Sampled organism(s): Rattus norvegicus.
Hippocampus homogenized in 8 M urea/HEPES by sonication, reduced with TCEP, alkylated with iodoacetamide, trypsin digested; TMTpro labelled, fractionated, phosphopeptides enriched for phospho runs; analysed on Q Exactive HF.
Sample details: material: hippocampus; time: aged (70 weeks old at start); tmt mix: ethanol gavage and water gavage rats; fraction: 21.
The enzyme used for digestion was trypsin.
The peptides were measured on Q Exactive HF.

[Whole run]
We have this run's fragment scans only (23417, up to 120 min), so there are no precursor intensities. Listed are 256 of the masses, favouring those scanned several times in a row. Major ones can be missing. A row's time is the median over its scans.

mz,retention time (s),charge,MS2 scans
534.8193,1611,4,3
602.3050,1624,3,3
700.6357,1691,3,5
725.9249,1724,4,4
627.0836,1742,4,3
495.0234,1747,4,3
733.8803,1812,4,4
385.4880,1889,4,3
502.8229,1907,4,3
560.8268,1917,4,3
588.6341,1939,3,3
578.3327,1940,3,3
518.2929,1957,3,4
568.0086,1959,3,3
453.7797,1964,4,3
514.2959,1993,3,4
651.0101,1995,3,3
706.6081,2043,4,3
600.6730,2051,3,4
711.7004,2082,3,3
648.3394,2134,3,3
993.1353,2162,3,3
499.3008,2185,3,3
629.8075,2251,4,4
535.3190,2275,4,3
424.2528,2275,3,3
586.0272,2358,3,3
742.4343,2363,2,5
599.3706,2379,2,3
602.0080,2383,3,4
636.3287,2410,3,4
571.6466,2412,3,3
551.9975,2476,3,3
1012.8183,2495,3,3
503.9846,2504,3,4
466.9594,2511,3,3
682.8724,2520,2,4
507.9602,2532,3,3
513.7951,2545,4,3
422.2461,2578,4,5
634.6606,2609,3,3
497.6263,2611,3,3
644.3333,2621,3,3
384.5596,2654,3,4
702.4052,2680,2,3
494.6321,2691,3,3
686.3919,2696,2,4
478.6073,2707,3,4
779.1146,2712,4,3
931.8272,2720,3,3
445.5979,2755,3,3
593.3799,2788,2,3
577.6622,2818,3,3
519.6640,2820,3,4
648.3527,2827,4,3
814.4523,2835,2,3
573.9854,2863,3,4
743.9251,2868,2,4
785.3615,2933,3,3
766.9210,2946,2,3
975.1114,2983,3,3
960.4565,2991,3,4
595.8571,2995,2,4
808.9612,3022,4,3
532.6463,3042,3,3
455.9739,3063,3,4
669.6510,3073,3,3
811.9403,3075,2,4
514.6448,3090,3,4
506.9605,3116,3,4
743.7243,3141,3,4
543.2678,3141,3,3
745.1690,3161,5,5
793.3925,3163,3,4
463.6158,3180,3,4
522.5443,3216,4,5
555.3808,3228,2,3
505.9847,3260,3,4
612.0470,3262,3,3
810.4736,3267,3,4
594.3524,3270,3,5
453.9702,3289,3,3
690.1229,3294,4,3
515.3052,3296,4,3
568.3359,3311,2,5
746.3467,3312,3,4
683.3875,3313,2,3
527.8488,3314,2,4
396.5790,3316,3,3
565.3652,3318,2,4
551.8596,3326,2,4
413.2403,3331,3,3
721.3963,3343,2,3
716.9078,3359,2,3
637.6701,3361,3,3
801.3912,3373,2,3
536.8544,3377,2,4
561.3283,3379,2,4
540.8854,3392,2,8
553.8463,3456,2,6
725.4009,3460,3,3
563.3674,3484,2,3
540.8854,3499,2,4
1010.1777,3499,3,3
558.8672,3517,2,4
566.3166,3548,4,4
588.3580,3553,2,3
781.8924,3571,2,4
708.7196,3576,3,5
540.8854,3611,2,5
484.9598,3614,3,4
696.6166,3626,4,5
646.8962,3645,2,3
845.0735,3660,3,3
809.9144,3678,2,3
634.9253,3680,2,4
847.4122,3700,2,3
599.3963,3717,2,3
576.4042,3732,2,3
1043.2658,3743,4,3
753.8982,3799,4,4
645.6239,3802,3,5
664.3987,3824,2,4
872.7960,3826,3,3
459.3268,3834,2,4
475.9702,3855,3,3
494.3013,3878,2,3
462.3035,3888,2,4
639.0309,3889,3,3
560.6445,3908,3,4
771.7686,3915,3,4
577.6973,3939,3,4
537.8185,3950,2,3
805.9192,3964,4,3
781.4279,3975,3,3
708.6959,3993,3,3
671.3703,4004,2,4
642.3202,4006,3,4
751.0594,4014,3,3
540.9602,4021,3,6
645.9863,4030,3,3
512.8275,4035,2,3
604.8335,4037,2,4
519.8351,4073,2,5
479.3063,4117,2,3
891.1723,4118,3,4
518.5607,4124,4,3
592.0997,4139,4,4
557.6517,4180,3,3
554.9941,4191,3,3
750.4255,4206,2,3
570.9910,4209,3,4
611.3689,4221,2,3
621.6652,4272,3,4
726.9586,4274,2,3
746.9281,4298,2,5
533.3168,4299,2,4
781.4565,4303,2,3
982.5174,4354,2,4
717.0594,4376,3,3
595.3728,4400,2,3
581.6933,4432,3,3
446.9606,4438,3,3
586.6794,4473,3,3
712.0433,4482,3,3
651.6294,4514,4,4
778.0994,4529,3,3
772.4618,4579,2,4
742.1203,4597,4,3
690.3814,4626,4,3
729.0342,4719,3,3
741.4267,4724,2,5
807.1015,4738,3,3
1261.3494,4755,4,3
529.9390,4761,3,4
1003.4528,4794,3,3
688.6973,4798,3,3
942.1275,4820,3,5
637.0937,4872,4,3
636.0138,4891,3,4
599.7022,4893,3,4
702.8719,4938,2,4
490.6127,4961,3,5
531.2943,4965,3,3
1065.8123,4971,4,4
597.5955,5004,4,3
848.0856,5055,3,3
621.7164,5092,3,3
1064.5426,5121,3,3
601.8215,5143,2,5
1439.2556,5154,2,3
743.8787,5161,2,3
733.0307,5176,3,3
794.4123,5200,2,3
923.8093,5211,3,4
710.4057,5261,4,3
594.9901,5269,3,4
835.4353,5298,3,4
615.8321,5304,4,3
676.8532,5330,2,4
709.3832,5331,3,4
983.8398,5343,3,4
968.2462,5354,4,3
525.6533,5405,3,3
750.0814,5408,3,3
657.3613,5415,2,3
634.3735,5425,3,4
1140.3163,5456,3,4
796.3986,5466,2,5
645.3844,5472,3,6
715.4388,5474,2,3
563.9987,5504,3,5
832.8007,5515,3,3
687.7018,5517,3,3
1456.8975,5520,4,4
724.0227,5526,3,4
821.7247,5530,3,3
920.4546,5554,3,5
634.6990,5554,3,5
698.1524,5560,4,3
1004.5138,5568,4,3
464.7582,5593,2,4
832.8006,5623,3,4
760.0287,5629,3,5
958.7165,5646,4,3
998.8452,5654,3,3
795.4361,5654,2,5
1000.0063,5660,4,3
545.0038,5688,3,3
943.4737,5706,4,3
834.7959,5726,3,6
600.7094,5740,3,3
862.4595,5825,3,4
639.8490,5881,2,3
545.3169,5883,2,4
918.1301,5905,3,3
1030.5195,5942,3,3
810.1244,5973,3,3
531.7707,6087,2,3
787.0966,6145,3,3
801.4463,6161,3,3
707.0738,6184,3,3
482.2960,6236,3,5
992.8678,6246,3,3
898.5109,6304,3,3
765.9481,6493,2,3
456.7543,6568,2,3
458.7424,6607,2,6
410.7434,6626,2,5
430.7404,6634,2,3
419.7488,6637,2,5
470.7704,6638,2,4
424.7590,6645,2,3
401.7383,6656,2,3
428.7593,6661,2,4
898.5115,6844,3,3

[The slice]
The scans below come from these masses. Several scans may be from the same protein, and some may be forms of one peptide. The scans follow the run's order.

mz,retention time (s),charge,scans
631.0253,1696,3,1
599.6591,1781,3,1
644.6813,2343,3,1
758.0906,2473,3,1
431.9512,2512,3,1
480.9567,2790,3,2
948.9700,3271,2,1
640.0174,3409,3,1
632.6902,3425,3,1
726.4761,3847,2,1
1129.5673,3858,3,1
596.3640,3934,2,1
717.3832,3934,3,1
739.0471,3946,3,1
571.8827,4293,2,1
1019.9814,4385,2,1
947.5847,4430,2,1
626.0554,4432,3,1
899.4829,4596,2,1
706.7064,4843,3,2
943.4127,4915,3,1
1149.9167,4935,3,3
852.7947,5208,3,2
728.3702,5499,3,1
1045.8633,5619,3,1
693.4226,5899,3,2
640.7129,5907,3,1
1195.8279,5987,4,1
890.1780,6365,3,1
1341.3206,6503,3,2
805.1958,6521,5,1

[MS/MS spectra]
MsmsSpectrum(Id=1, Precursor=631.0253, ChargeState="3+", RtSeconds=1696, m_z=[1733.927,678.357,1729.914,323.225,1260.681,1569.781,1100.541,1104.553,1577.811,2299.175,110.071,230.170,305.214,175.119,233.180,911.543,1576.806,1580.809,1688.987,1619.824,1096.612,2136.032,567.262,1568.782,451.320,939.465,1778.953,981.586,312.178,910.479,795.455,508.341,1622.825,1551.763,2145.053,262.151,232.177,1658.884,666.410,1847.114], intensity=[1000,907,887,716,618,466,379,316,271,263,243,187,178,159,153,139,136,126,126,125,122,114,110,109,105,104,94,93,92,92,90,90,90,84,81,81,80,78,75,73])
Call: [+304.2071]-K[+304.2071]EDDESAGK[+304.2071] - very likely, 90%
Peak labels: 451.320 -> y(1), 508.341 -> y(2), 666.410 -> y(4), 795.455 -> y(5), 910.479 -> y(6), 981.586 -> b(3), 1096.612 -> b(4), 305.214 -> cleaved tag

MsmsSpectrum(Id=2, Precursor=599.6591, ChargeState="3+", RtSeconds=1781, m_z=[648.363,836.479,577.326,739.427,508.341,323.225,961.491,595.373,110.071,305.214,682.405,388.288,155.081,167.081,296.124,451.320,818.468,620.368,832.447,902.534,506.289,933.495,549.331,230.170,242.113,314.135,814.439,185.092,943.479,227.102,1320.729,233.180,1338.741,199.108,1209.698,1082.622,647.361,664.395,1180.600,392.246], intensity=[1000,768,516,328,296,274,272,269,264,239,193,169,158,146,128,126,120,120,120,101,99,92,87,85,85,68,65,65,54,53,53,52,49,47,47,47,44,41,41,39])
Call: [+304.2071]-SGGAAPSEPGSSGK[+304.2071] - near certain, 99%
Peak labels: 451.320 -> y(1), 508.341 -> y(2), 595.373 -> y(3), 682.405 -> y(4), 739.427 -> y(5), 836.479 -> y(6), 392.246 -> b(1), 506.289 -> b(3), 577.326 -> b(4), 648.363 -> b(5), 832.447 -> b(7), 961.491 -> b(8), 664.395 -> y(4)-18, 818.468 -> y(6)-18, 814.439 -> b(7)-18, 943.479 -> b(8)-18, 549.331 -> a(4), 620.368 -> a(5), 933.495 -> a(8), 155.081 -> internal PG, 167.081 -> internal PS-18, 185.092 -> internal PS, 199.108 -> internal EP-28, 227.102 -> internal EP, 242.113 -> internal PGS, 296.124 -> internal PSE-18, 314.135 -> internal PSE, 305.214 -> cleaved tag

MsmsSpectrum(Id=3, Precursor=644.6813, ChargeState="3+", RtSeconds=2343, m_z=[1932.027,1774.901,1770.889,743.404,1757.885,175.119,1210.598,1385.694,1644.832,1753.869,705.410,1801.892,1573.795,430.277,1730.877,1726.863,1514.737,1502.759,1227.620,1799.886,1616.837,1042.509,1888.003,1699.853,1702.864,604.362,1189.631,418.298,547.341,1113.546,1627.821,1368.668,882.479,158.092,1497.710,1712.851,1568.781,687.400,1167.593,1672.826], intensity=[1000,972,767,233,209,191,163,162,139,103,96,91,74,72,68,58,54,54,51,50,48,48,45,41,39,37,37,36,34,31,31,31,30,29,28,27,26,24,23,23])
Call: [+304.2071]-LEGTPAC[+57.0215]RPSEAALR - near certain, 99%
Peak labels: 175.119 -> y(1), 430.277 -> y(4), 743.404 -> y(7), 1227.620 -> y(11), 1385.694 -> y(13), 1514.737 -> y(14), 418.298 -> b(1), 547.341 -> b(2), 604.362 -> b(3), 705.410 -> b(4), 1189.631 -> b(8), 1502.759 -> b(11), 1573.795 -> b(12), 1644.832 -> b(13), 158.092 -> y(1)-17, 882.479 -> y(8)-17, 1042.509 -> y(9)-17, 1113.546 -> y(10)-17, 1210.598 -> y(11)-17, 1368.668 -> y(13)-17, 1497.710 -> y(14)-17, 687.400 -> b(4)-18, 1616.837 -> a(13), 1932.027 -> precursor

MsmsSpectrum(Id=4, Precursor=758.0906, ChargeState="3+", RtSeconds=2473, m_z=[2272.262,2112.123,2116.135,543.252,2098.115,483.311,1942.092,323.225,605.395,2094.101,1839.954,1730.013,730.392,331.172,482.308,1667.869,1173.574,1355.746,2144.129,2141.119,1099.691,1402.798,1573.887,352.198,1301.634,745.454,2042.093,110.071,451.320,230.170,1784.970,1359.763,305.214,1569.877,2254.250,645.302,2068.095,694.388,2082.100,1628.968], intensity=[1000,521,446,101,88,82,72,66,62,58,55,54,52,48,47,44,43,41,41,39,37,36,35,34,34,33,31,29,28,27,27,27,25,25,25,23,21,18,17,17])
Call: SSRPDTLLSSEQPLRPGK[+304.2071] - very likely, 90%
Peak labels: 451.320 -> y(1), 605.395 -> y(3), 1099.691 -> y(7), 1402.798 -> y(10), 1628.968 -> y(12), 1730.013 -> y(13), 1942.092 -> y(15), 331.172 -> b(3), 543.252 -> b(5), 1173.574 -> b(11), 1301.634 -> b(12), 1667.869 -> b(15), 2272.262 -> precursor, 305.214 -> cleaved tag

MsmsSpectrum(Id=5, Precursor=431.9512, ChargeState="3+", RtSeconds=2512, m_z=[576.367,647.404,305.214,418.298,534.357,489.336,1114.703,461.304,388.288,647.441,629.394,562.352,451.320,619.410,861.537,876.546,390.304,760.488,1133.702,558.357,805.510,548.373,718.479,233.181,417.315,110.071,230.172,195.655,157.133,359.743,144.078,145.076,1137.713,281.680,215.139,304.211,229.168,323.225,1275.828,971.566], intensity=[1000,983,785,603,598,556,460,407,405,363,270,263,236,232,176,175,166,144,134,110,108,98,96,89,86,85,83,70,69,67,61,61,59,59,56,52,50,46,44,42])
Call: [+304.2071]-AISPVAK[+304.2071] - long shot, 15%; alternatively [+304.2071]-LTGIGPK[+304.2071] - long shot, 15%; alternatively [+304.2071]-IASPVAK[+304.2071] - long shot, 15%; alternatively something else - toss-up, 55%
Peak labels, taking the likeliest candidate: 451.320 -> y(1), 718.479 -> y(4), 359.743 -> y(4)^2+, 805.510 -> y(5), 489.336 -> b(2), 576.367 -> b(3), 558.357 -> b(3)-18, 548.373 -> a(3), 305.214 -> cleaved tag

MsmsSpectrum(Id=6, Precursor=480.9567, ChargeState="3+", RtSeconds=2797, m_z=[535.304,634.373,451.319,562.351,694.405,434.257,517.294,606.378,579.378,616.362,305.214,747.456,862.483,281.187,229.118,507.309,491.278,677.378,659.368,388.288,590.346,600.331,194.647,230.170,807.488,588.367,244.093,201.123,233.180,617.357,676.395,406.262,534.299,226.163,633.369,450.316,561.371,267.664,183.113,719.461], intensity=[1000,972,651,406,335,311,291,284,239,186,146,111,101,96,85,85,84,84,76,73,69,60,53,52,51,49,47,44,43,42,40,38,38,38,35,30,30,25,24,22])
Call: [+304.2071]-ETVLDQK[+304.2071] - near certain, 99%
Peak labels: 451.319 -> y(1), 226.163 -> y(1)^2+, 579.378 -> y(2), 694.405 -> y(3), 807.488 -> y(4), 434.257 -> b(1), 535.304 -> b(2), 634.373 -> b(3), 747.456 -> b(4), 862.483 -> b(5), 561.371 -> y(2)-18, 562.351 -> y(2)-17, 676.395 -> y(3)-18, 677.378 -> y(3)-17, 517.294 -> b(2)-18, 616.362 -> b(3)-18, 406.262 -> a(1), 507.309 -> a(2), 606.378 -> a(3), 719.461 -> a(4), 183.113 -> internal TV-18, 201.123 -> internal TV, 229.118 -> internal LD, 244.093 -> internal DQ, 305.214 -> cleaved tag

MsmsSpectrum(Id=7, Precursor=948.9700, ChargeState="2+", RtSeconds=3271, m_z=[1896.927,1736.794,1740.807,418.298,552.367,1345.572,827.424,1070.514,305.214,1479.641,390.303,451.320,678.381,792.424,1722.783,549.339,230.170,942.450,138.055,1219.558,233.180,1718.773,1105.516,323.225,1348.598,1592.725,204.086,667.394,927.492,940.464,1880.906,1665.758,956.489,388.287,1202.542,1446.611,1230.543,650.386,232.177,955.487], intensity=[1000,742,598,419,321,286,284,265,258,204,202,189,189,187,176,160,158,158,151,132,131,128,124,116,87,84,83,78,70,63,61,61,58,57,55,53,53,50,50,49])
Call: [+304.2071]-IMENYDC[+57.0215]DTK[+304.2071] - near certain, 99%
Peak labels: 451.320 -> y(1), 552.367 -> y(2), 667.394 -> y(3), 827.424 -> y(4), 942.450 -> y(5), 1105.516 -> y(6), 1219.558 -> y(7), 1348.598 -> y(8), 1479.641 -> y(9), 418.298 -> b(1), 549.339 -> b(2), 678.381 -> b(3), 792.424 -> b(4), 955.487 -> b(5), 1070.514 -> b(6), 1230.543 -> b(7), 1345.572 -> b(8), 1446.611 -> b(9), 390.303 -> a(1), 650.386 -> a(3), 927.492 -> a(5), 1202.542 -> a(7), 940.464 -> precursor-17^2+, 1896.927 -> precursor, 305.214 -> cleaved tag, 956.489 -> b(5) M+1

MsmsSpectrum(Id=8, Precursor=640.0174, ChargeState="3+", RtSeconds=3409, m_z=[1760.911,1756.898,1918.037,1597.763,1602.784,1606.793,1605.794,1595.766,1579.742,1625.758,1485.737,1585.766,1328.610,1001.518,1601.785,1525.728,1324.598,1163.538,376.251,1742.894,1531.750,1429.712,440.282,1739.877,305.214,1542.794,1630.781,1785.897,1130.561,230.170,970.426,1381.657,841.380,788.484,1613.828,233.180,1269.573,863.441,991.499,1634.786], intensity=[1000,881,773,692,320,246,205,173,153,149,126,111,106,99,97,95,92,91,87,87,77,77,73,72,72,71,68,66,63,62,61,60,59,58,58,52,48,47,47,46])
Call: [+304.2071]-ALGLEESPAEGSK[+304.2071] with a sodium ion in place of a proton (+21.982 Da); the site is not settled - long shot, 25%; alternatively something else - likely, 75%
Peak labels: 1001.518 -> y(7), 1130.561 -> y(8), 1429.712 -> y(11), 1542.794 -> y(12), 376.251 -> b(1), 788.484 -> b(5), 1918.037 -> precursor, 305.214 -> cleaved tag

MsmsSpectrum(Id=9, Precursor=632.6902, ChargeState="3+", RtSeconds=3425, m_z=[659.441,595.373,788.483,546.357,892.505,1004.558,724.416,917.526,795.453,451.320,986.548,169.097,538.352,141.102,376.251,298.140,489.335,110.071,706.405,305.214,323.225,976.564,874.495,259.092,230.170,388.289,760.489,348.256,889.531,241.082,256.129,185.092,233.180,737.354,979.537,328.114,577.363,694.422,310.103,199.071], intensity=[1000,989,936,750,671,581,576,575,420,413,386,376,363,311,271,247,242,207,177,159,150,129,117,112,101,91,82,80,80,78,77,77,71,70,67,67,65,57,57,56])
Call: [+304.2071]-ALGLEESPAEGSK[+304.2071] - near certain, 99%
Peak labels: 451.320 -> y(1), 538.352 -> y(2), 595.373 -> y(3), 724.416 -> y(4), 795.453 -> y(5), 892.505 -> y(6), 979.537 -> y(7), 376.251 -> b(1), 489.335 -> b(2), 546.357 -> b(3), 659.441 -> b(4), 788.483 -> b(5), 917.526 -> b(6), 1004.558 -> b(7), 577.363 -> y(3)-18, 706.405 -> y(4)-18, 874.495 -> y(6)-18, 986.548 -> b(7)-18, 348.256 -> a(1), 760.489 -> a(5), 889.531 -> a(6), 976.564 -> a(7), 141.102 -> internal PA-28, 169.097 -> internal PA, 185.092 -> internal SP, 241.082 -> internal EE-18, 256.129 -> internal SPA, 259.092 -> internal EE, 298.140 -> internal PAE, 305.214 -> cleaved tag

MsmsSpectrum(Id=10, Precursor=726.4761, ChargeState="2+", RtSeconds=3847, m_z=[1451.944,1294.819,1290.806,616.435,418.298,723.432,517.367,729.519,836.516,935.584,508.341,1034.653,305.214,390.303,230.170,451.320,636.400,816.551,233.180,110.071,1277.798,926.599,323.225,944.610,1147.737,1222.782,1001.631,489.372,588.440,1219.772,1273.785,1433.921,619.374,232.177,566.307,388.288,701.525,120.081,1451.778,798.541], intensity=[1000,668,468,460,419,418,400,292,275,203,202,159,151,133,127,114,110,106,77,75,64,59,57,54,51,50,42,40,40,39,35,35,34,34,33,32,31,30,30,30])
Call: [+304.2071]-LVVISQGK[+304.2071] - near certain, 99%
Peak labels: 451.320 -> y(1), 508.341 -> y(2), 636.400 -> y(3), 723.432 -> y(4), 836.516 -> y(5), 935.584 -> y(6), 1034.653 -> y(7), 418.298 -> b(1), 517.367 -> b(2), 616.435 -> b(3), 729.519 -> b(4), 816.551 -> b(5), 944.610 -> b(6), 1001.631 -> b(7), 619.374 -> y(3)-17, 798.541 -> b(5)-18, 926.599 -> b(6)-18, 390.303 -> a(1), 489.372 -> a(2), 588.440 -> a(3), 701.525 -> a(4), 1451.944 -> precursor, 305.214 -> cleaved tag

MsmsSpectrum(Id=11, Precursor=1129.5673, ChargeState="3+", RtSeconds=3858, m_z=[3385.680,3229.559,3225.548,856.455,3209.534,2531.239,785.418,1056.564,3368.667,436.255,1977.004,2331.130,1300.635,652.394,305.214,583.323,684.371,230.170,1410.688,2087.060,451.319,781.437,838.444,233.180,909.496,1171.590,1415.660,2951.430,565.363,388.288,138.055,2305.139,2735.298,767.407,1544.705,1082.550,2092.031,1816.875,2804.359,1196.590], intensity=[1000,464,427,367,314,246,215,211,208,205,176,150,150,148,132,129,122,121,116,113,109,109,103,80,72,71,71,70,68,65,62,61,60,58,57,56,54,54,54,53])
Call: [+304.2071]-MFTTAPENVDK[+304.2071]EDEDFQESNK[+304.2071] - near certain, 99%
Peak labels: 451.319 -> y(1), 565.363 -> y(2), 652.394 -> y(3), 781.437 -> y(4), 909.496 -> y(5), 1056.564 -> y(6), 1171.590 -> y(7), 1300.635 -> y(8), 1415.660 -> y(9), 1544.705 -> y(10), 1977.004 -> y(11), 2092.031 -> y(12), 2305.139 -> y(14), 2531.239 -> y(16), 2804.359 -> y(19), 2951.430 -> y(20), 436.255 -> b(1), 583.323 -> b(2), 684.371 -> b(3), 785.418 -> b(4), 856.455 -> b(5), 1082.550 -> b(7), 1196.590 -> b(8), 1410.688 -> b(10), 2087.060 -> b(13), 2331.130 -> b(15), 2735.298 -> b(18), 767.407 -> b(4)-18, 838.444 -> b(5)-18, 305.214 -> cleaved tag

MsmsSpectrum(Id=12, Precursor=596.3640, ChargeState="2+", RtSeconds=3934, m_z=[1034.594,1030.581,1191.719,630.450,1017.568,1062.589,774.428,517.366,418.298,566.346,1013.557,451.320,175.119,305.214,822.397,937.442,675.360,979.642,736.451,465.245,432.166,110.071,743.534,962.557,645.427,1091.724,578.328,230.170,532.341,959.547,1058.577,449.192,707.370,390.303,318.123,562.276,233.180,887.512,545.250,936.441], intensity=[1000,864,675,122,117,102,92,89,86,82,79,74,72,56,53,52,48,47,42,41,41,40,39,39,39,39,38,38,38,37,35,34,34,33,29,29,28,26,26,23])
Call: [+304.2071]-LVLIGGC[+57.0215]R - near certain, 99%
Peak labels: 175.119 -> y(1), 449.192 -> y(4), 562.276 -> y(5), 675.360 -> y(6), 774.428 -> y(7), 418.298 -> b(1), 517.366 -> b(2), 630.450 -> b(3), 743.534 -> b(4), 318.123 -> y(2)-17, 432.166 -> y(4)-17, 545.250 -> y(5)-17, 390.303 -> a(1), 1191.719 -> precursor, 305.214 -> cleaved tag
Probable second peptide in the scan: [+304.2071]-C[+57.0215]LEDNLGIDK[+304.2071]/3 at m/z 595.66, with 451.320 -> y(1), 566.346 -> y(2), 578.328 -> b(2), 707.370 -> b(3), 736.451 -> y(4), 822.397 -> b(4), 936.441 -> b(5)

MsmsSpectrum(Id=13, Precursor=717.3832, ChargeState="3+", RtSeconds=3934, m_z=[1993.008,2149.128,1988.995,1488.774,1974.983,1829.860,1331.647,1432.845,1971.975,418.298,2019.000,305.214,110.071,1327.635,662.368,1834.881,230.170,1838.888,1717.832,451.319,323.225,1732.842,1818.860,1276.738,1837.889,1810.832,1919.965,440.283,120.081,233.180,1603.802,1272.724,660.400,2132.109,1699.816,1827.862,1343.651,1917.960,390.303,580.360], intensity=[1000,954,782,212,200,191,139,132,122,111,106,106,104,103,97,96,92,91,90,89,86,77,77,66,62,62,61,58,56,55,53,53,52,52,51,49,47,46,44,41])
Call: unknown

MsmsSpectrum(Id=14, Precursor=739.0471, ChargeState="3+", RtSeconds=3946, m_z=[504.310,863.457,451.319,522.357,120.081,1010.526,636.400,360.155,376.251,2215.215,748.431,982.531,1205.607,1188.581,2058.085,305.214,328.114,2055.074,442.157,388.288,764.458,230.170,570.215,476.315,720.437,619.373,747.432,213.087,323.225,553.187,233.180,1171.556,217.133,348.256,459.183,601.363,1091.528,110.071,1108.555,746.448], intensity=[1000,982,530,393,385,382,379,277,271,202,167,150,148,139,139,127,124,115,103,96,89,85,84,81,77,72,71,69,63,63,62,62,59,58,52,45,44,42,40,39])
Call: [+304.2071]-AQPFDFPDDNQNAK[+304.2071] - near certain, 99%
Peak labels: 451.319 -> y(1), 522.357 -> y(2), 636.400 -> y(3), 764.458 -> y(4), 1108.555 -> y(7), 1205.607 -> y(8), 376.251 -> b(1), 504.310 -> b(2), 601.363 -> b(3), 748.431 -> b(4), 863.457 -> b(5), 1010.526 -> b(6), 619.373 -> y(3)-17, 746.448 -> y(4)-18, 747.432 -> y(4)-17, 1091.528 -> y(7)-17, 1188.581 -> y(8)-17, 348.256 -> a(1), 476.315 -> a(2), 720.437 -> a(4), 982.531 -> a(6), 213.087 -> internal PD, 328.114 -> internal PDD, 360.155 -> internal PFD, 442.157 -> internal PDDN, 570.215 -> internal PDDNQ, 120.081 -> immonium F, 305.214 -> cleaved tag

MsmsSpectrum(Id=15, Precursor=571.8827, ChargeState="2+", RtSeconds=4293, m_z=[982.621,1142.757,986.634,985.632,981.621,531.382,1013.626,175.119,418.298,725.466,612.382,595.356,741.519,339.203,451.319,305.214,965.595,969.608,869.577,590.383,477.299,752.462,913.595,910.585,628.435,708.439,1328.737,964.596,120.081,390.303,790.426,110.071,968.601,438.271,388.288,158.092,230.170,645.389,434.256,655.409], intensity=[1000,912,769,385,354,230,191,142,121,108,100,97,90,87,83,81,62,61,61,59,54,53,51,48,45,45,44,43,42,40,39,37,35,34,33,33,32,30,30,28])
Call: [+304.2071]-ILPLQVR - toss-up, 55%; alternatively [+304.2071]-LLPLQVR - toss-up, 40%
Mass alone cannot separate the I and L versions.
Peak labels, taking the likeliest candidate: 175.119 -> y(1), 612.382 -> y(5), 725.466 -> y(6), 418.298 -> b(1), 531.382 -> b(2), 628.435 -> b(3), 741.519 -> b(4), 869.577 -> b(5), 158.092 -> y(1)-17, 595.356 -> y(5)-17, 708.439 -> y(6)-17, 390.303 -> a(1), 1142.757 -> precursor, 305.214 -> cleaved tag

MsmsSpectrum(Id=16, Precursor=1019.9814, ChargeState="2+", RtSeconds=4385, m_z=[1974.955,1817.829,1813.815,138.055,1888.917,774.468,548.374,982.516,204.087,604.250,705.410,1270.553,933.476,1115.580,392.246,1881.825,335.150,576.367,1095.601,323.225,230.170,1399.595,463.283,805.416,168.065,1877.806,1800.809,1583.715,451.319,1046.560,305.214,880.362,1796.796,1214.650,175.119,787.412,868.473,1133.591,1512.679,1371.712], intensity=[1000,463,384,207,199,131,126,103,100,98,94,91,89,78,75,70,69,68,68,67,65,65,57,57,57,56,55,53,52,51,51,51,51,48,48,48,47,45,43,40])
Call: [+304.2071]-SALEYNIFEGM[+15.9949]EC[+57.0215]R - near certain, 99%
Peak labels: 175.119 -> y(1), 335.150 -> y(2), 392.246 -> b(1), 463.283 -> b(2), 576.367 -> b(3), 705.410 -> b(4), 868.473 -> b(5), 982.516 -> b(6), 1095.601 -> b(7), 1371.712 -> b(9), 604.250 -> y(5)-64, 880.362 -> y(7)-64, 1270.553 -> y(10)-64, 1399.595 -> y(11)-64, 1512.679 -> y(12)-64, 1583.715 -> y(13)-64, 548.374 -> a(3), 305.214 -> cleaved tag

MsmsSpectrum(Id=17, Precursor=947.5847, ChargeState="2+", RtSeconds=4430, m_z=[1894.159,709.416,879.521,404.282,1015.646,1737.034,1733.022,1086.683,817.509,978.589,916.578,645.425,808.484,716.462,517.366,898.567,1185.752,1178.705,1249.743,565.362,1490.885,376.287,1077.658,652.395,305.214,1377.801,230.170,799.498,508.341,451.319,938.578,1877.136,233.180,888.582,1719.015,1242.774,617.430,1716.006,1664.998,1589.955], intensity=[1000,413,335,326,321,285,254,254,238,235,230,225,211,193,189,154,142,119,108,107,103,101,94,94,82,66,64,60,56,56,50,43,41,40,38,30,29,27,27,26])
Call: [+304.2071]-VLQATVVAVGSGGK[+304.2071] - near certain, 99%
Peak labels: 451.319 -> y(1), 508.341 -> y(2), 565.362 -> y(3), 652.395 -> y(4), 709.416 -> y(5), 808.484 -> y(6), 879.521 -> y(7), 978.589 -> y(8), 1077.658 -> y(9), 1178.705 -> y(10), 1249.743 -> y(11), 1377.801 -> y(12), 1490.885 -> y(13), 404.282 -> b(1), 517.366 -> b(2), 645.425 -> b(3), 716.462 -> b(4), 817.509 -> b(5), 916.578 -> b(6), 1015.646 -> b(7), 1086.683 -> b(8), 1185.752 -> b(9), 1242.774 -> b(10), 799.498 -> b(5)-18, 898.567 -> b(6)-18, 376.287 -> a(1), 617.430 -> a(3), 888.582 -> a(6), 938.578 -> precursor-18^2+, 1894.159 -> precursor, 305.214 -> cleaved tag

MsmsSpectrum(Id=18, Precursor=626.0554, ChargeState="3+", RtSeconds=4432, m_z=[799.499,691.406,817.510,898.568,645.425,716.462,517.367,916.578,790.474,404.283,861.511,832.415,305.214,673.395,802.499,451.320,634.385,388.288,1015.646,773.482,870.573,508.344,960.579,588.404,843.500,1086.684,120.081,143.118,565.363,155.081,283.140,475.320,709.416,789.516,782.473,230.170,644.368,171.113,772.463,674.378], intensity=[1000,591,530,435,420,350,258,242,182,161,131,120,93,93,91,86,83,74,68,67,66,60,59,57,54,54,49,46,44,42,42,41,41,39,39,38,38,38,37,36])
Relative to scan 17, the neutral mass is about 18.01 Da lighter. Recurring here: scan 17's b(4), b(5), b(6), b(7), b(8), y(1), y(2) and y(3). Moved by the same mass: that scan's y(4) to 634.385, y(5) to 691.406, y(6) to 790.474, y(7) to 861.511, y(8) to 960.579.
Call: [+304.2071]-VLQATVVAVGS[-18.0106]GGK[+304.2071] - very likely, 90%
Peak labels: 451.320 -> y(1), 508.344 -> y(2), 565.363 -> y(3), 634.385 -> y(4), 691.406 -> y(5), 790.474 -> y(6), 861.511 -> y(7), 960.579 -> y(8), 404.283 -> b(1), 517.367 -> b(2), 645.425 -> b(3), 716.462 -> b(4), 817.510 -> b(5), 916.578 -> b(6), 1015.646 -> b(7), 1086.684 -> b(8), 673.395 -> y(5)-18, 674.378 -> y(5)-17, 772.463 -> y(6)-18, 843.500 -> y(7)-18, 799.499 -> b(5)-18, 898.568 -> b(6)-18, 789.516 -> a(5), 143.118 -> internal VA-28, 171.113 -> internal VA, 283.140 -> internal VGS[-18.0106]G, 305.214 -> cleaved tag

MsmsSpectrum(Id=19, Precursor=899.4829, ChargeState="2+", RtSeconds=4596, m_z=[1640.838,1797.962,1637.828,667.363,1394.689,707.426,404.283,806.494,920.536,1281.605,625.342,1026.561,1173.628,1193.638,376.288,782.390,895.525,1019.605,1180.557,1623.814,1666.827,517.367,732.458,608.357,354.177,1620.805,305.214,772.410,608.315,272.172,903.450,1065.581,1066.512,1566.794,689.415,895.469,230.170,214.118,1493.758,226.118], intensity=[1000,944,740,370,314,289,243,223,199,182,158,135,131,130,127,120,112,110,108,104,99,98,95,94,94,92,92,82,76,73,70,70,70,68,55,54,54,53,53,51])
Call: [+304.2071]-VLTNYMFPQQPR - near certain, 99%
Peak labels: 272.172 -> y(2), 625.342 -> y(5), 772.410 -> y(6), 903.450 -> y(7), 1066.512 -> y(8), 1180.557 -> y(9), 1281.605 -> y(10), 1394.689 -> y(11), 404.283 -> b(1), 517.367 -> b(2), 732.458 -> b(4), 895.525 -> b(5), 1026.561 -> b(6), 1173.628 -> b(7), 608.315 -> y(5)-17, 376.288 -> a(1), 1797.962 -> precursor, 354.177 -> internal PQQ, 305.214 -> cleaved tag

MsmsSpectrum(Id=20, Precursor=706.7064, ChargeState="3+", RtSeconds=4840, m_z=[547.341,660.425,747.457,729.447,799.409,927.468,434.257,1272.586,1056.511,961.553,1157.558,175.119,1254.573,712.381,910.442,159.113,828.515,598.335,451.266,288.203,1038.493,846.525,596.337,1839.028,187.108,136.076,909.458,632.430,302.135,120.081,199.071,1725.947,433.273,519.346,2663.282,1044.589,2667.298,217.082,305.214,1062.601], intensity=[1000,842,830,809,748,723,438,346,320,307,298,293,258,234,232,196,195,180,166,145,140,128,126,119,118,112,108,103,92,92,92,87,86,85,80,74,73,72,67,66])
Call: [+304.2071]-ELISVDTEQSNFYLR - near certain, 99%
Peak labels: 175.119 -> y(1), 288.203 -> y(2), 451.266 -> y(3), 598.335 -> y(4), 712.381 -> y(5), 799.409 -> y(6), 927.468 -> y(7), 1056.511 -> y(8), 1157.558 -> y(9), 1272.586 -> y(10), 434.257 -> b(1), 547.341 -> b(2), 660.425 -> b(3), 747.457 -> b(4), 846.525 -> b(5), 961.553 -> b(6), 1062.601 -> b(7), 909.458 -> y(7)-18, 910.442 -> y(7)-17, 1038.493 -> y(8)-18, 1254.573 -> y(10)-18, 729.447 -> b(4)-18, 828.515 -> b(5)-18, 1044.589 -> b(7)-18, 519.346 -> a(2), 632.430 -> a(3), 159.113 -> internal SV-28, 187.108 -> internal SV, 199.071 -> internal DT-18, 217.082 -> internal DT, 302.135 -> internal SVD, 120.081 -> immonium F, 136.076 -> immonium Y, 305.214 -> cleaved tag

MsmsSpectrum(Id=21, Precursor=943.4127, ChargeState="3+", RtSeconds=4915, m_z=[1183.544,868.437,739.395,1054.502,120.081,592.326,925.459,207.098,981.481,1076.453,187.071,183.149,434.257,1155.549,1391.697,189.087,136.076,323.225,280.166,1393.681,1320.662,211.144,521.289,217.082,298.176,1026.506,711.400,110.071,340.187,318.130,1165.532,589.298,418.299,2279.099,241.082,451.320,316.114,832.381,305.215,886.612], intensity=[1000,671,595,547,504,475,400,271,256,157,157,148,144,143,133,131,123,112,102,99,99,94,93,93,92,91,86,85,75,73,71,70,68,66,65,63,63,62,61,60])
Call: [+304.2071]-ESAFEGEEPLSYQNEEDFSETS - very likely, 90%
Peak labels: 207.098 -> y(2), 434.257 -> b(1), 521.289 -> b(2), 592.326 -> b(3), 739.395 -> b(4), 868.437 -> b(5), 925.459 -> b(6), 1054.502 -> b(7), 1183.544 -> b(8), 1393.681 -> b(10), 189.087 -> y(2)-18, 318.130 -> y(3)-18, 1165.532 -> b(8)-18, 711.400 -> a(4), 1026.506 -> a(7), 1155.549 -> a(8), 183.149 -> internal PL-28, 187.071 -> internal EG, 211.144 -> internal PL, 217.082 -> internal SE, 280.166 -> internal PLS-18, 298.176 -> internal PLS, 316.114 -> internal EGE, 340.187 -> internal EPL, 589.298 -> internal PLSYQ, 120.081 -> immonium F, 136.076 -> immonium Y, 305.215 -> cleaved tag

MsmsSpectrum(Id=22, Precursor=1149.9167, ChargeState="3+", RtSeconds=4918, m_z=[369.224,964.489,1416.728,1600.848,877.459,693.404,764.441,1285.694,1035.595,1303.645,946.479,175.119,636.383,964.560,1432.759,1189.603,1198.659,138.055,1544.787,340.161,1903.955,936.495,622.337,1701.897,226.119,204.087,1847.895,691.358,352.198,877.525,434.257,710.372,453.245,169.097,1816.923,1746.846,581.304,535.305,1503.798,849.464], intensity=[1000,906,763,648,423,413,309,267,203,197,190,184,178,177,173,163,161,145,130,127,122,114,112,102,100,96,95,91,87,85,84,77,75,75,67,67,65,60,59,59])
Call: [+304.2071]-ETSSPASPQNLQSDTPAFSYASLAGPAVPPR - near certain, 99%
Peak labels: 175.119 -> y(1), 369.224 -> y(3), 636.383 -> y(6), 693.404 -> y(7), 764.441 -> y(8), 877.525 -> y(9), 964.560 -> y(10), 1035.595 -> y(11), 1198.659 -> y(12), 1285.694 -> y(13), 1432.759 -> y(14), 1503.798 -> y(15), 1600.848 -> y(16), 1701.897 -> y(17), 1816.923 -> y(18), 1903.955 -> y(19), 434.257 -> b(1), 535.305 -> b(2), 622.337 -> b(3), 877.459 -> b(6), 964.489 -> b(7), 1189.603 -> b(9), 1303.645 -> b(10), 1416.728 -> b(11), 1544.787 -> b(12), 1746.846 -> b(14), 1847.895 -> b(15), 352.198 -> y(3)-17, 691.358 -> b(4)-18, 946.479 -> b(7)-18, 849.464 -> a(6), 936.495 -> a(7), 169.097 -> internal PA, 226.119 -> internal PQ, 340.161 -> internal PQN, 453.245 -> internal PQNL, 581.304 -> internal PQNLQ

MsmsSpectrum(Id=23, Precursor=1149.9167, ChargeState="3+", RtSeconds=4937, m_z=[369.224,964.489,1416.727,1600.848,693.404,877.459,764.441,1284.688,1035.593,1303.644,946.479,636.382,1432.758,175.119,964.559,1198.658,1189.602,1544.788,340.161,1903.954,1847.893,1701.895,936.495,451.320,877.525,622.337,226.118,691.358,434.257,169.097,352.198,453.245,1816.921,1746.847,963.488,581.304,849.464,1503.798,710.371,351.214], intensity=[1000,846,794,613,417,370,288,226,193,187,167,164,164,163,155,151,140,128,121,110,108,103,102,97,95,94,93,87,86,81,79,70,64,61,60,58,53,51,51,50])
Same precursor as scan 22 and at about the same time. The peaks in common include scan 22's y(11), y(12), y(14), y(15), y(16), y(17), y(18) and y(19).
Call: [+304.2071]-ETSSPASPQNLQSDTPAFSYASLAGPAVPPR - near certain, 99%
Peak labels: 175.119 -> y(1), 369.224 -> y(3), 636.382 -> y(6), 693.404 -> y(7), 764.441 -> y(8), 877.525 -> y(9), 964.559 -> y(10), 1035.593 -> y(11), 1198.658 -> y(12), 1432.758 -> y(14), 1503.798 -> y(15), 1600.848 -> y(16), 1701.895 -> y(17), 1816.921 -> y(18), 1903.954 -> y(19), 434.257 -> b(1), 622.337 -> b(3), 877.459 -> b(6), 964.489 -> b(7), 1189.602 -> b(9), 1303.644 -> b(10), 1416.727 -> b(11), 1544.788 -> b(12), 1746.847 -> b(14), 1847.893 -> b(15), 351.214 -> y(3)-18, 352.198 -> y(3)-17, 691.358 -> b(4)-18, 946.479 -> b(7)-18, 849.464 -> a(6), 936.495 -> a(7), 169.097 -> internal PA, 226.118 -> internal PQ, 340.161 -> internal PQN, 453.245 -> internal PQNL, 581.304 -> internal PQNLQ

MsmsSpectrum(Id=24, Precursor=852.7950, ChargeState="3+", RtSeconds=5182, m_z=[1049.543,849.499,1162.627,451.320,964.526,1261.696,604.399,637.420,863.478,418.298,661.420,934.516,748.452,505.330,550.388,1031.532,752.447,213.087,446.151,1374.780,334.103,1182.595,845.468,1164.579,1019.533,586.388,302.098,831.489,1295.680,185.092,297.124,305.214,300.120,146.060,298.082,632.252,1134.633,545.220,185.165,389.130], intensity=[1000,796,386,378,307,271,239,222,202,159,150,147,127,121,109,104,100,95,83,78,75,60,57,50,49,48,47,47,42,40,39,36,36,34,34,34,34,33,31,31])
Call: [+304.2071]-ISVGSDADLVIW[+31.9898]DPDSVK[+304.2071] - very likely, 90%
Peak labels: 451.320 -> y(1), 550.388 -> y(2), 637.420 -> y(3), 752.447 -> y(4), 849.499 -> y(5), 964.526 -> y(6), 1182.595 -> y(7), 1295.680 -> y(8), 418.298 -> b(1), 505.330 -> b(2), 604.399 -> b(3), 661.420 -> b(4), 748.452 -> b(5), 863.478 -> b(6), 934.516 -> b(7), 1049.543 -> b(8), 1162.627 -> b(9), 1261.696 -> b(10), 1374.780 -> b(11), 831.489 -> y(5)-18, 1164.579 -> y(7)-18, 586.388 -> b(3)-18, 845.468 -> b(6)-18, 1031.532 -> b(8)-18, 1134.633 -> a(9), 185.092 -> internal DP-28, 213.087 -> internal DP, 300.120 -> internal PDS, 302.098 -> internal DAD, 334.103 -> internal W[+31.9898]D, 389.130 -> internal SDAD, 305.214 -> cleaved tag

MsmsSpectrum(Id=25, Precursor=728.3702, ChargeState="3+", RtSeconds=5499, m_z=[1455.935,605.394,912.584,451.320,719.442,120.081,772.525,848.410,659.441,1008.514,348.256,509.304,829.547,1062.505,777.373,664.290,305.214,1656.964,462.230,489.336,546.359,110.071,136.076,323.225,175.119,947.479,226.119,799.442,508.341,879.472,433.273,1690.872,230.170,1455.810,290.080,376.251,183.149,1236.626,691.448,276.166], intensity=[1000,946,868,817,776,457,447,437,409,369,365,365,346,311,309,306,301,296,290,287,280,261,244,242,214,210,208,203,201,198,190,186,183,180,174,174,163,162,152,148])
Call: [+304.2071]-FGPIC[+57.0215]EIDVALSDGETR - near certain, 99%
Peak labels: 175.119 -> y(1), 276.166 -> y(2), 462.230 -> y(4), 664.290 -> y(6), 777.373 -> y(7), 848.410 -> y(8), 947.479 -> y(9), 1062.505 -> y(10), 509.304 -> b(2), 719.442 -> b(4), 879.472 -> b(5), 1008.514 -> b(6), 1236.626 -> b(8), 691.448 -> a(4), 120.081 -> immonium F, 305.214 -> cleaved tag

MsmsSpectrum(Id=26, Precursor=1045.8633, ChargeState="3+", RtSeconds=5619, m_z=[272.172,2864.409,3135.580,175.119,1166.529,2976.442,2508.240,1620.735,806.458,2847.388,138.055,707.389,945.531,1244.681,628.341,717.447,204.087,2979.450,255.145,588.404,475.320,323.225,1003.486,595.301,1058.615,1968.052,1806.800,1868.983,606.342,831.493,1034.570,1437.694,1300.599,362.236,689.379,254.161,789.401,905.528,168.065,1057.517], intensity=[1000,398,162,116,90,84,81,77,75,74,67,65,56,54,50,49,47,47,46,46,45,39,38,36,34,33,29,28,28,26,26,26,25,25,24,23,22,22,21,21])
Call: [+304.2071]-GLLENNLGEPIEDFMRPYDLQDPR - near certain, 99%
Peak labels: 175.119 -> y(1), 272.172 -> y(2), 628.341 -> y(5), 1003.486 -> y(8), 1437.694 -> y(11), 362.236 -> b(1), 475.320 -> b(2), 588.404 -> b(3), 717.447 -> b(4), 831.493 -> b(5), 945.531 -> b(6), 1058.615 -> b(7), 1244.681 -> b(9), 2508.240 -> b(19), 2864.409 -> b(22), 254.161 -> y(2)-18, 255.145 -> y(2)-17, 2847.388 -> b(22)-17, 3135.580 -> precursor

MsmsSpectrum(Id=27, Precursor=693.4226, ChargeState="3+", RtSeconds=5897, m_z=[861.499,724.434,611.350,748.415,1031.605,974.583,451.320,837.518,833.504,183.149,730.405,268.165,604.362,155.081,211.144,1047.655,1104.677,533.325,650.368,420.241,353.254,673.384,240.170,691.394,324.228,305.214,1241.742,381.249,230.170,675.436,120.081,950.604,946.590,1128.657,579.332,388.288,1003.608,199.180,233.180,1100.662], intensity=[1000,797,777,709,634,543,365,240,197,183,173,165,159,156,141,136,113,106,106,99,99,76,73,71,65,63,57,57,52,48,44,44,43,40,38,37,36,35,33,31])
Call: [+304.2071]-DIASGLIGPLILC[+57.0215]K[+304.2071] - near certain, 99%
Peak labels: 451.320 -> y(1), 611.350 -> y(2), 724.434 -> y(3), 837.518 -> y(4), 950.604 -> y(5), 1047.655 -> y(6), 1104.677 -> y(7), 420.241 -> b(1), 533.325 -> b(2), 604.362 -> b(3), 691.394 -> b(4), 748.415 -> b(5), 861.499 -> b(6), 974.583 -> b(7), 1031.605 -> b(8), 1128.657 -> b(9), 1241.742 -> b(10), 673.384 -> b(4)-18, 730.405 -> b(5)-18, 833.504 -> a(6), 946.590 -> a(7), 1003.608 -> a(8), 1100.662 -> a(9), 155.081 -> internal GP, 183.149 -> internal PL-28, 211.144 -> internal PL, 268.165 -> internal IGP, 324.228 -> internal PLI, 381.249 -> internal LIGP, 305.214 -> cleaved tag

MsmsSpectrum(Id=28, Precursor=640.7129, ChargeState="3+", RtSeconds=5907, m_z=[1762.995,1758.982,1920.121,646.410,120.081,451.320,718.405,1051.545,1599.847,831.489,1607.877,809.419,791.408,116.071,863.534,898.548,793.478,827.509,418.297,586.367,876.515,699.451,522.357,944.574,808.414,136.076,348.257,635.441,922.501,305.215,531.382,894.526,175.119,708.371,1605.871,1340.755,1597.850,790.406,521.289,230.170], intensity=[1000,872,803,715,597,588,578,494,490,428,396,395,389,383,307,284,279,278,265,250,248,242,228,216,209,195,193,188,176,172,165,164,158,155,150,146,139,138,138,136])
Call: [+304.2071]-LLDFTQAQLLQGLR - near certain, 99%
Peak labels: 175.119 -> y(1), 586.367 -> y(5), 699.451 -> y(6), 827.509 -> y(7), 898.548 -> y(8), 418.297 -> b(1), 531.382 -> b(2), 646.410 -> b(3), 793.478 -> b(4), 894.526 -> b(5), 876.515 -> b(5)-18, 1920.121 -> precursor, 120.081 -> immonium F, 305.215 -> cleaved tag

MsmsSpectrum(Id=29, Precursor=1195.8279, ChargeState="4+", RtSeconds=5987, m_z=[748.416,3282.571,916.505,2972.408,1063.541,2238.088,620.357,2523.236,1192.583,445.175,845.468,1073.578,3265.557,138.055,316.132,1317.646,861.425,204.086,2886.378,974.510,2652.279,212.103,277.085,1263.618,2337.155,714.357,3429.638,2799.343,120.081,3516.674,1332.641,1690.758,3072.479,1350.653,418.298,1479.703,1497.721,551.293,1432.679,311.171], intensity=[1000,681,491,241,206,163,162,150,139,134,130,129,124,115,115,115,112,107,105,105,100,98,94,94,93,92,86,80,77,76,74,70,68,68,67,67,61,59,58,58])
Call: [+304.2071]-LSDQPAM[+15.9949]EASFPNVSSFEWVK[+304.2071]DEEDEDVLFYTFQR - near certain, 99%
Peak labels: 551.293 -> y(4), 714.357 -> y(5), 861.425 -> y(6), 974.510 -> y(7), 1073.578 -> y(8), 1317.646 -> y(10), 1432.679 -> y(11), 1690.758 -> y(13), 2238.088 -> y(15), 2337.155 -> y(16), 2523.236 -> y(17), 2652.279 -> y(18), 2799.343 -> y(19), 2886.378 -> y(20), 3072.479 -> y(22), 418.298 -> b(1), 620.357 -> b(3), 748.416 -> b(4), 845.468 -> b(5), 916.505 -> b(6), 1063.541 -> b(7), 1192.583 -> b(8), 1263.618 -> b(9), 1350.653 -> b(10), 1497.721 -> b(11), 3265.557 -> y(24)-18, 1332.641 -> b(10)-18, 1479.703 -> b(11)-18, 212.103 -> internal PN, 277.085 -> internal M[+15.9949]E, 311.171 -> internal PNV, 316.132 -> internal PAM[+15.9949], 445.175 -> internal PAM[+15.9949]E, 120.081 -> immonium F

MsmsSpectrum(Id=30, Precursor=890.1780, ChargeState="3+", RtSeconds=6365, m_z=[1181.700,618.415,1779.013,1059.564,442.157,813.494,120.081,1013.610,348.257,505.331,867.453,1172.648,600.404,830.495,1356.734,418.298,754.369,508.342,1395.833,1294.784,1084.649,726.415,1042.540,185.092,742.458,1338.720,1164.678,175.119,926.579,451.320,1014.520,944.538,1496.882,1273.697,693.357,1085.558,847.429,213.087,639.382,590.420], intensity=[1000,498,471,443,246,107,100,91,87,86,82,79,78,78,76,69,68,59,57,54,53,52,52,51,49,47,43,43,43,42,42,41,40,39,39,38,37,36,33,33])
Call: [+304.2071]-LSLPDNDLTTLPASIANLINLR - near certain, 99%
Peak labels: 175.119 -> y(1), 742.458 -> y(6), 813.494 -> y(7), 926.579 -> y(8), 1013.610 -> y(9), 1084.649 -> y(10), 1181.700 -> y(11), 1294.784 -> y(12), 1395.833 -> y(13), 1496.882 -> y(14), 418.298 -> b(1), 505.331 -> b(2), 618.415 -> b(3), 830.495 -> b(5), 944.538 -> b(6), 1059.564 -> b(7), 1172.648 -> b(8), 1273.697 -> b(9), 1164.678 -> y(11)-17, 639.382 -> y(12)-17^2+, 600.404 -> b(3)-18, 1042.540 -> b(7)-17, 1356.734 -> b(10)-18, 590.420 -> a(3), 185.092 -> internal PD-28, 213.087 -> internal PD, 442.157 -> internal PDND

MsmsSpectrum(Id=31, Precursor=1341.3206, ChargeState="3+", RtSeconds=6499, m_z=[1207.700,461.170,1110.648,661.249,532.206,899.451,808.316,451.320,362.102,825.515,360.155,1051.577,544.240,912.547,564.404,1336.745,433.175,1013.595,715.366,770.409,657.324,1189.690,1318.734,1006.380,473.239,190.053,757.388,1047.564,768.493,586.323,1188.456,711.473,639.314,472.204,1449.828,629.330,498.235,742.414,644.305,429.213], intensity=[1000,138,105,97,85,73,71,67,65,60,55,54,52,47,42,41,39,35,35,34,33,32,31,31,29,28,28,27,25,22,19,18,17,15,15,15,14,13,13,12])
Call: [+42.0106]-M[+15.9949]DGVAEFSEYVSETVDVPSPFDLLEPPTSGGFLK[+304.2071] - near certain, 99%
Peak labels: 451.320 -> y(1), 564.404 -> y(2), 711.473 -> y(3), 768.493 -> y(4), 825.515 -> y(5), 912.547 -> y(6), 1013.595 -> y(7), 1110.648 -> y(8), 1207.700 -> y(9), 1336.745 -> y(10), 1449.828 -> y(11), 190.053 -> b(1), 362.102 -> b(3), 461.170 -> b(4), 532.206 -> b(5), 661.249 -> b(6), 808.316 -> b(7), 1189.690 -> y(9)-18, 1318.734 -> y(10)-18, 1006.380 -> b(9)-18, 433.175 -> a(4), 360.155 -> internal PFD, 429.213 -> internal PSPF, 473.239 -> internal PFDL, 544.240 -> internal PSPFD, 586.323 -> internal PFDLL, 657.324 -> internal PSPFDL, 715.366 -> internal PFDLLE

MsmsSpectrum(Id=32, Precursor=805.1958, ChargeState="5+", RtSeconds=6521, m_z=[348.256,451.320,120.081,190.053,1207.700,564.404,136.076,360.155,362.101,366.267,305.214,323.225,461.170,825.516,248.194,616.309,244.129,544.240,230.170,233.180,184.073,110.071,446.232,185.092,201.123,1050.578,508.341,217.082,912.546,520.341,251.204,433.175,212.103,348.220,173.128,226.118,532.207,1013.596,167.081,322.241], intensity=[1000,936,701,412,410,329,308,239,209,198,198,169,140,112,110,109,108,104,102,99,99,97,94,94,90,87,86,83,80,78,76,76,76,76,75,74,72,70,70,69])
Same neutral mass as scan 31, in a different charge state and at about the same time. Shared peaks include that scan's b(4), b(5), y(1), y(2), y(5), y(6), y(7) and y(9).
Call: [+42.0106]-M[+15.9949]DGVAEFSEYVSETVDVPSPFDLLEPPTSGGFLK[+304.2071] - very likely, 90%
Peak labels: 451.320 -> y(1), 564.404 -> y(2), 825.516 -> y(5), 912.546 -> y(6), 1013.596 -> y(7), 1207.700 -> y(9), 190.053 -> b(1), 362.101 -> b(3), 461.170 -> b(4), 532.207 -> b(5), 433.175 -> a(4), 167.081 -> internal PS-18, 173.128 -> internal TV-28, 185.092 -> internal PS, 201.123 -> internal TV, 217.082 -> internal SE, 360.155 -> internal PFD, 544.240 -> internal PSPFD, 120.081 -> immonium F, 136.076 -> immonium Y, 305.214 -> cleaved tag

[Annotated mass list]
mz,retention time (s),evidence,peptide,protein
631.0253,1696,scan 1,[+304.2071]-K[+304.2071]EDDESAGK[+304.2071],Lrrc7
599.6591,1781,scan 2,[+304.2071]-SGGAAPSEPGSSGK[+304.2071],Syt7 (or a close relative)
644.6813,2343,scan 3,[+304.2071]-LEGTPAC[+57.0215]RPSEAALR,Kcnq2
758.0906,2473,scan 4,SSRPDTLLSSEQPLRPGK[+304.2071],Map1a
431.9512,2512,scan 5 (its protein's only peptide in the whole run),[+304.2071]-AISPVAK[+304.2071] (only a guess),"Tshz1, if the peptide is right (rests on one peptide)"
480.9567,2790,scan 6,[+304.2071]-ETVLDQK[+304.2071],Map1a
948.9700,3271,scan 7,[+304.2071]-IMENYDC[+57.0215]DTK[+304.2071],Abcf3
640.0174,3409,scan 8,"[+304.2071]-ALGLEESPAEGSK[+304.2071], carrying a sodium ion in place of a proton (+21.982 Da) at an undetermined site (only a guess)","Map1a, if the peptide is right"
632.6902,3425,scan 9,[+304.2071]-ALGLEESPAEGSK[+304.2071],Map1a
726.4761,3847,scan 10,[+304.2071]-LVVISQGK[+304.2071],Dpysl2 (or a close relative)
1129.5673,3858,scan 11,[+304.2071]-MFTTAPENVDK[+304.2071]EDEDFQESNK[+304.2071],Cp
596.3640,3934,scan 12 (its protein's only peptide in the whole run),[+304.2071]-LVLIGGC[+57.0215]R,Alg11 (rests on one peptide)
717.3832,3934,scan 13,unknown,-
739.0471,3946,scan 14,[+304.2071]-AQPFDFPDDNQNAK[+304.2071],Gja1
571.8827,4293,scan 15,[+304.2071]-ILPLQVR (I or L uncertain),Nbas
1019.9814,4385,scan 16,[+304.2071]-SALEYNIFEGM[+15.9949]EC[+57.0215]R,Dpysl2
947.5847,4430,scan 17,[+304.2071]-VLQATVVAVGSGGK[+304.2071],Hspe1
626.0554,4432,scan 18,[+304.2071]-VLQATVVAVGS[-18.0106]GGK[+304.2071],Hspe1
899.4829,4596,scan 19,[+304.2071]-VLTNYMFPQQPR,Lrrc7
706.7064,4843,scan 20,[+304.2071]-ELISVDTEQSNFYLR,Cp
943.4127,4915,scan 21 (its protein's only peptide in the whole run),[+304.2071]-ESAFEGEEPLSYQNEEDFSETS,Slc17a8 (rests on one peptide)
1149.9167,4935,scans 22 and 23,[+304.2071]-ETSSPASPQNLQSDTPAFSYASLAGPAVPPR,Map1a
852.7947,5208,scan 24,[+304.2071]-ISVGSDADLVIW[+31.9898]DPDSVK[+304.2071],Dpysl2
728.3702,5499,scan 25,[+304.2071]-FGPIC[+57.0215]EIDVALSDGETR,Vps26a
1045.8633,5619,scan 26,[+304.2071]-GLLENNLGEPIEDFMRPYDLQDPR,Vps13d
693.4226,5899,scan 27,[+304.2071]-DIASGLIGPLILC[+57.0215]K[+304.2071],Cp
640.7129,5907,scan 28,[+304.2071]-LLDFTQAQLLQGLR,Nbas
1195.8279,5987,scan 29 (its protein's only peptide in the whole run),[+304.2071]-LSDQPAM[+15.9949]EASFPNVSSFEWVK[+304.2071]DEEDEDVLFYTFQR,Prepl (rests on one peptide)
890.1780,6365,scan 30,[+304.2071]-LSLPDNDLTTLPASIANLINLR,a variant or close relative of Lrrc7
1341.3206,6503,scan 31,[+42.0106]-M[+15.9949]DGVAEFSEYVSETVDVPSPFDLLEPPTSGGFLK[+304.2071],Map1a
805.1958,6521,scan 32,[+42.0106]-M[+15.9949]DGVAEFSEYVSETVDVPSPFDLLEPPTSGGFLK[+304.2071],Map1a

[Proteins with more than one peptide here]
- Scans 1, 19 and 30: 3 peptides of Leucine-rich repeat-containing protein 7 (Lrrc7, P70587) or of its close relatives.
- Scans 4, 6, 9, 22, 23, 31 and 32: 5 peptides of Microtubule-associated protein 1A (Map1a, P34926). These scans cover residues 1-34, 1561-1567, 1588-1600, 1982-2012 and 2375-2392 of its 2774 residues. Scan 8 may belong here too.
- Scans 10, 16 and 24: 3 peptides of Dihydropyrimidinase-related protein 2 (Dpysl2, P47942). These scans cover residues 401-418, 427-440 and 444-451 of its 572 residues. 1 of the peptides could also come from a close relative.
- Scans 11, 20 and 27: 3 peptides of Ceruloplasmin (Cp, P13635). These scans cover residues 43-57, 187-200 and 593-613 of its 1059 residues.
- Scans 15 and 28: 2 peptides of NBAS subunit of NRZ tethering complex (Nbas, F1M0U5). These scans cover residues 1264-1270 and 1661-1674 of its 2393 residues.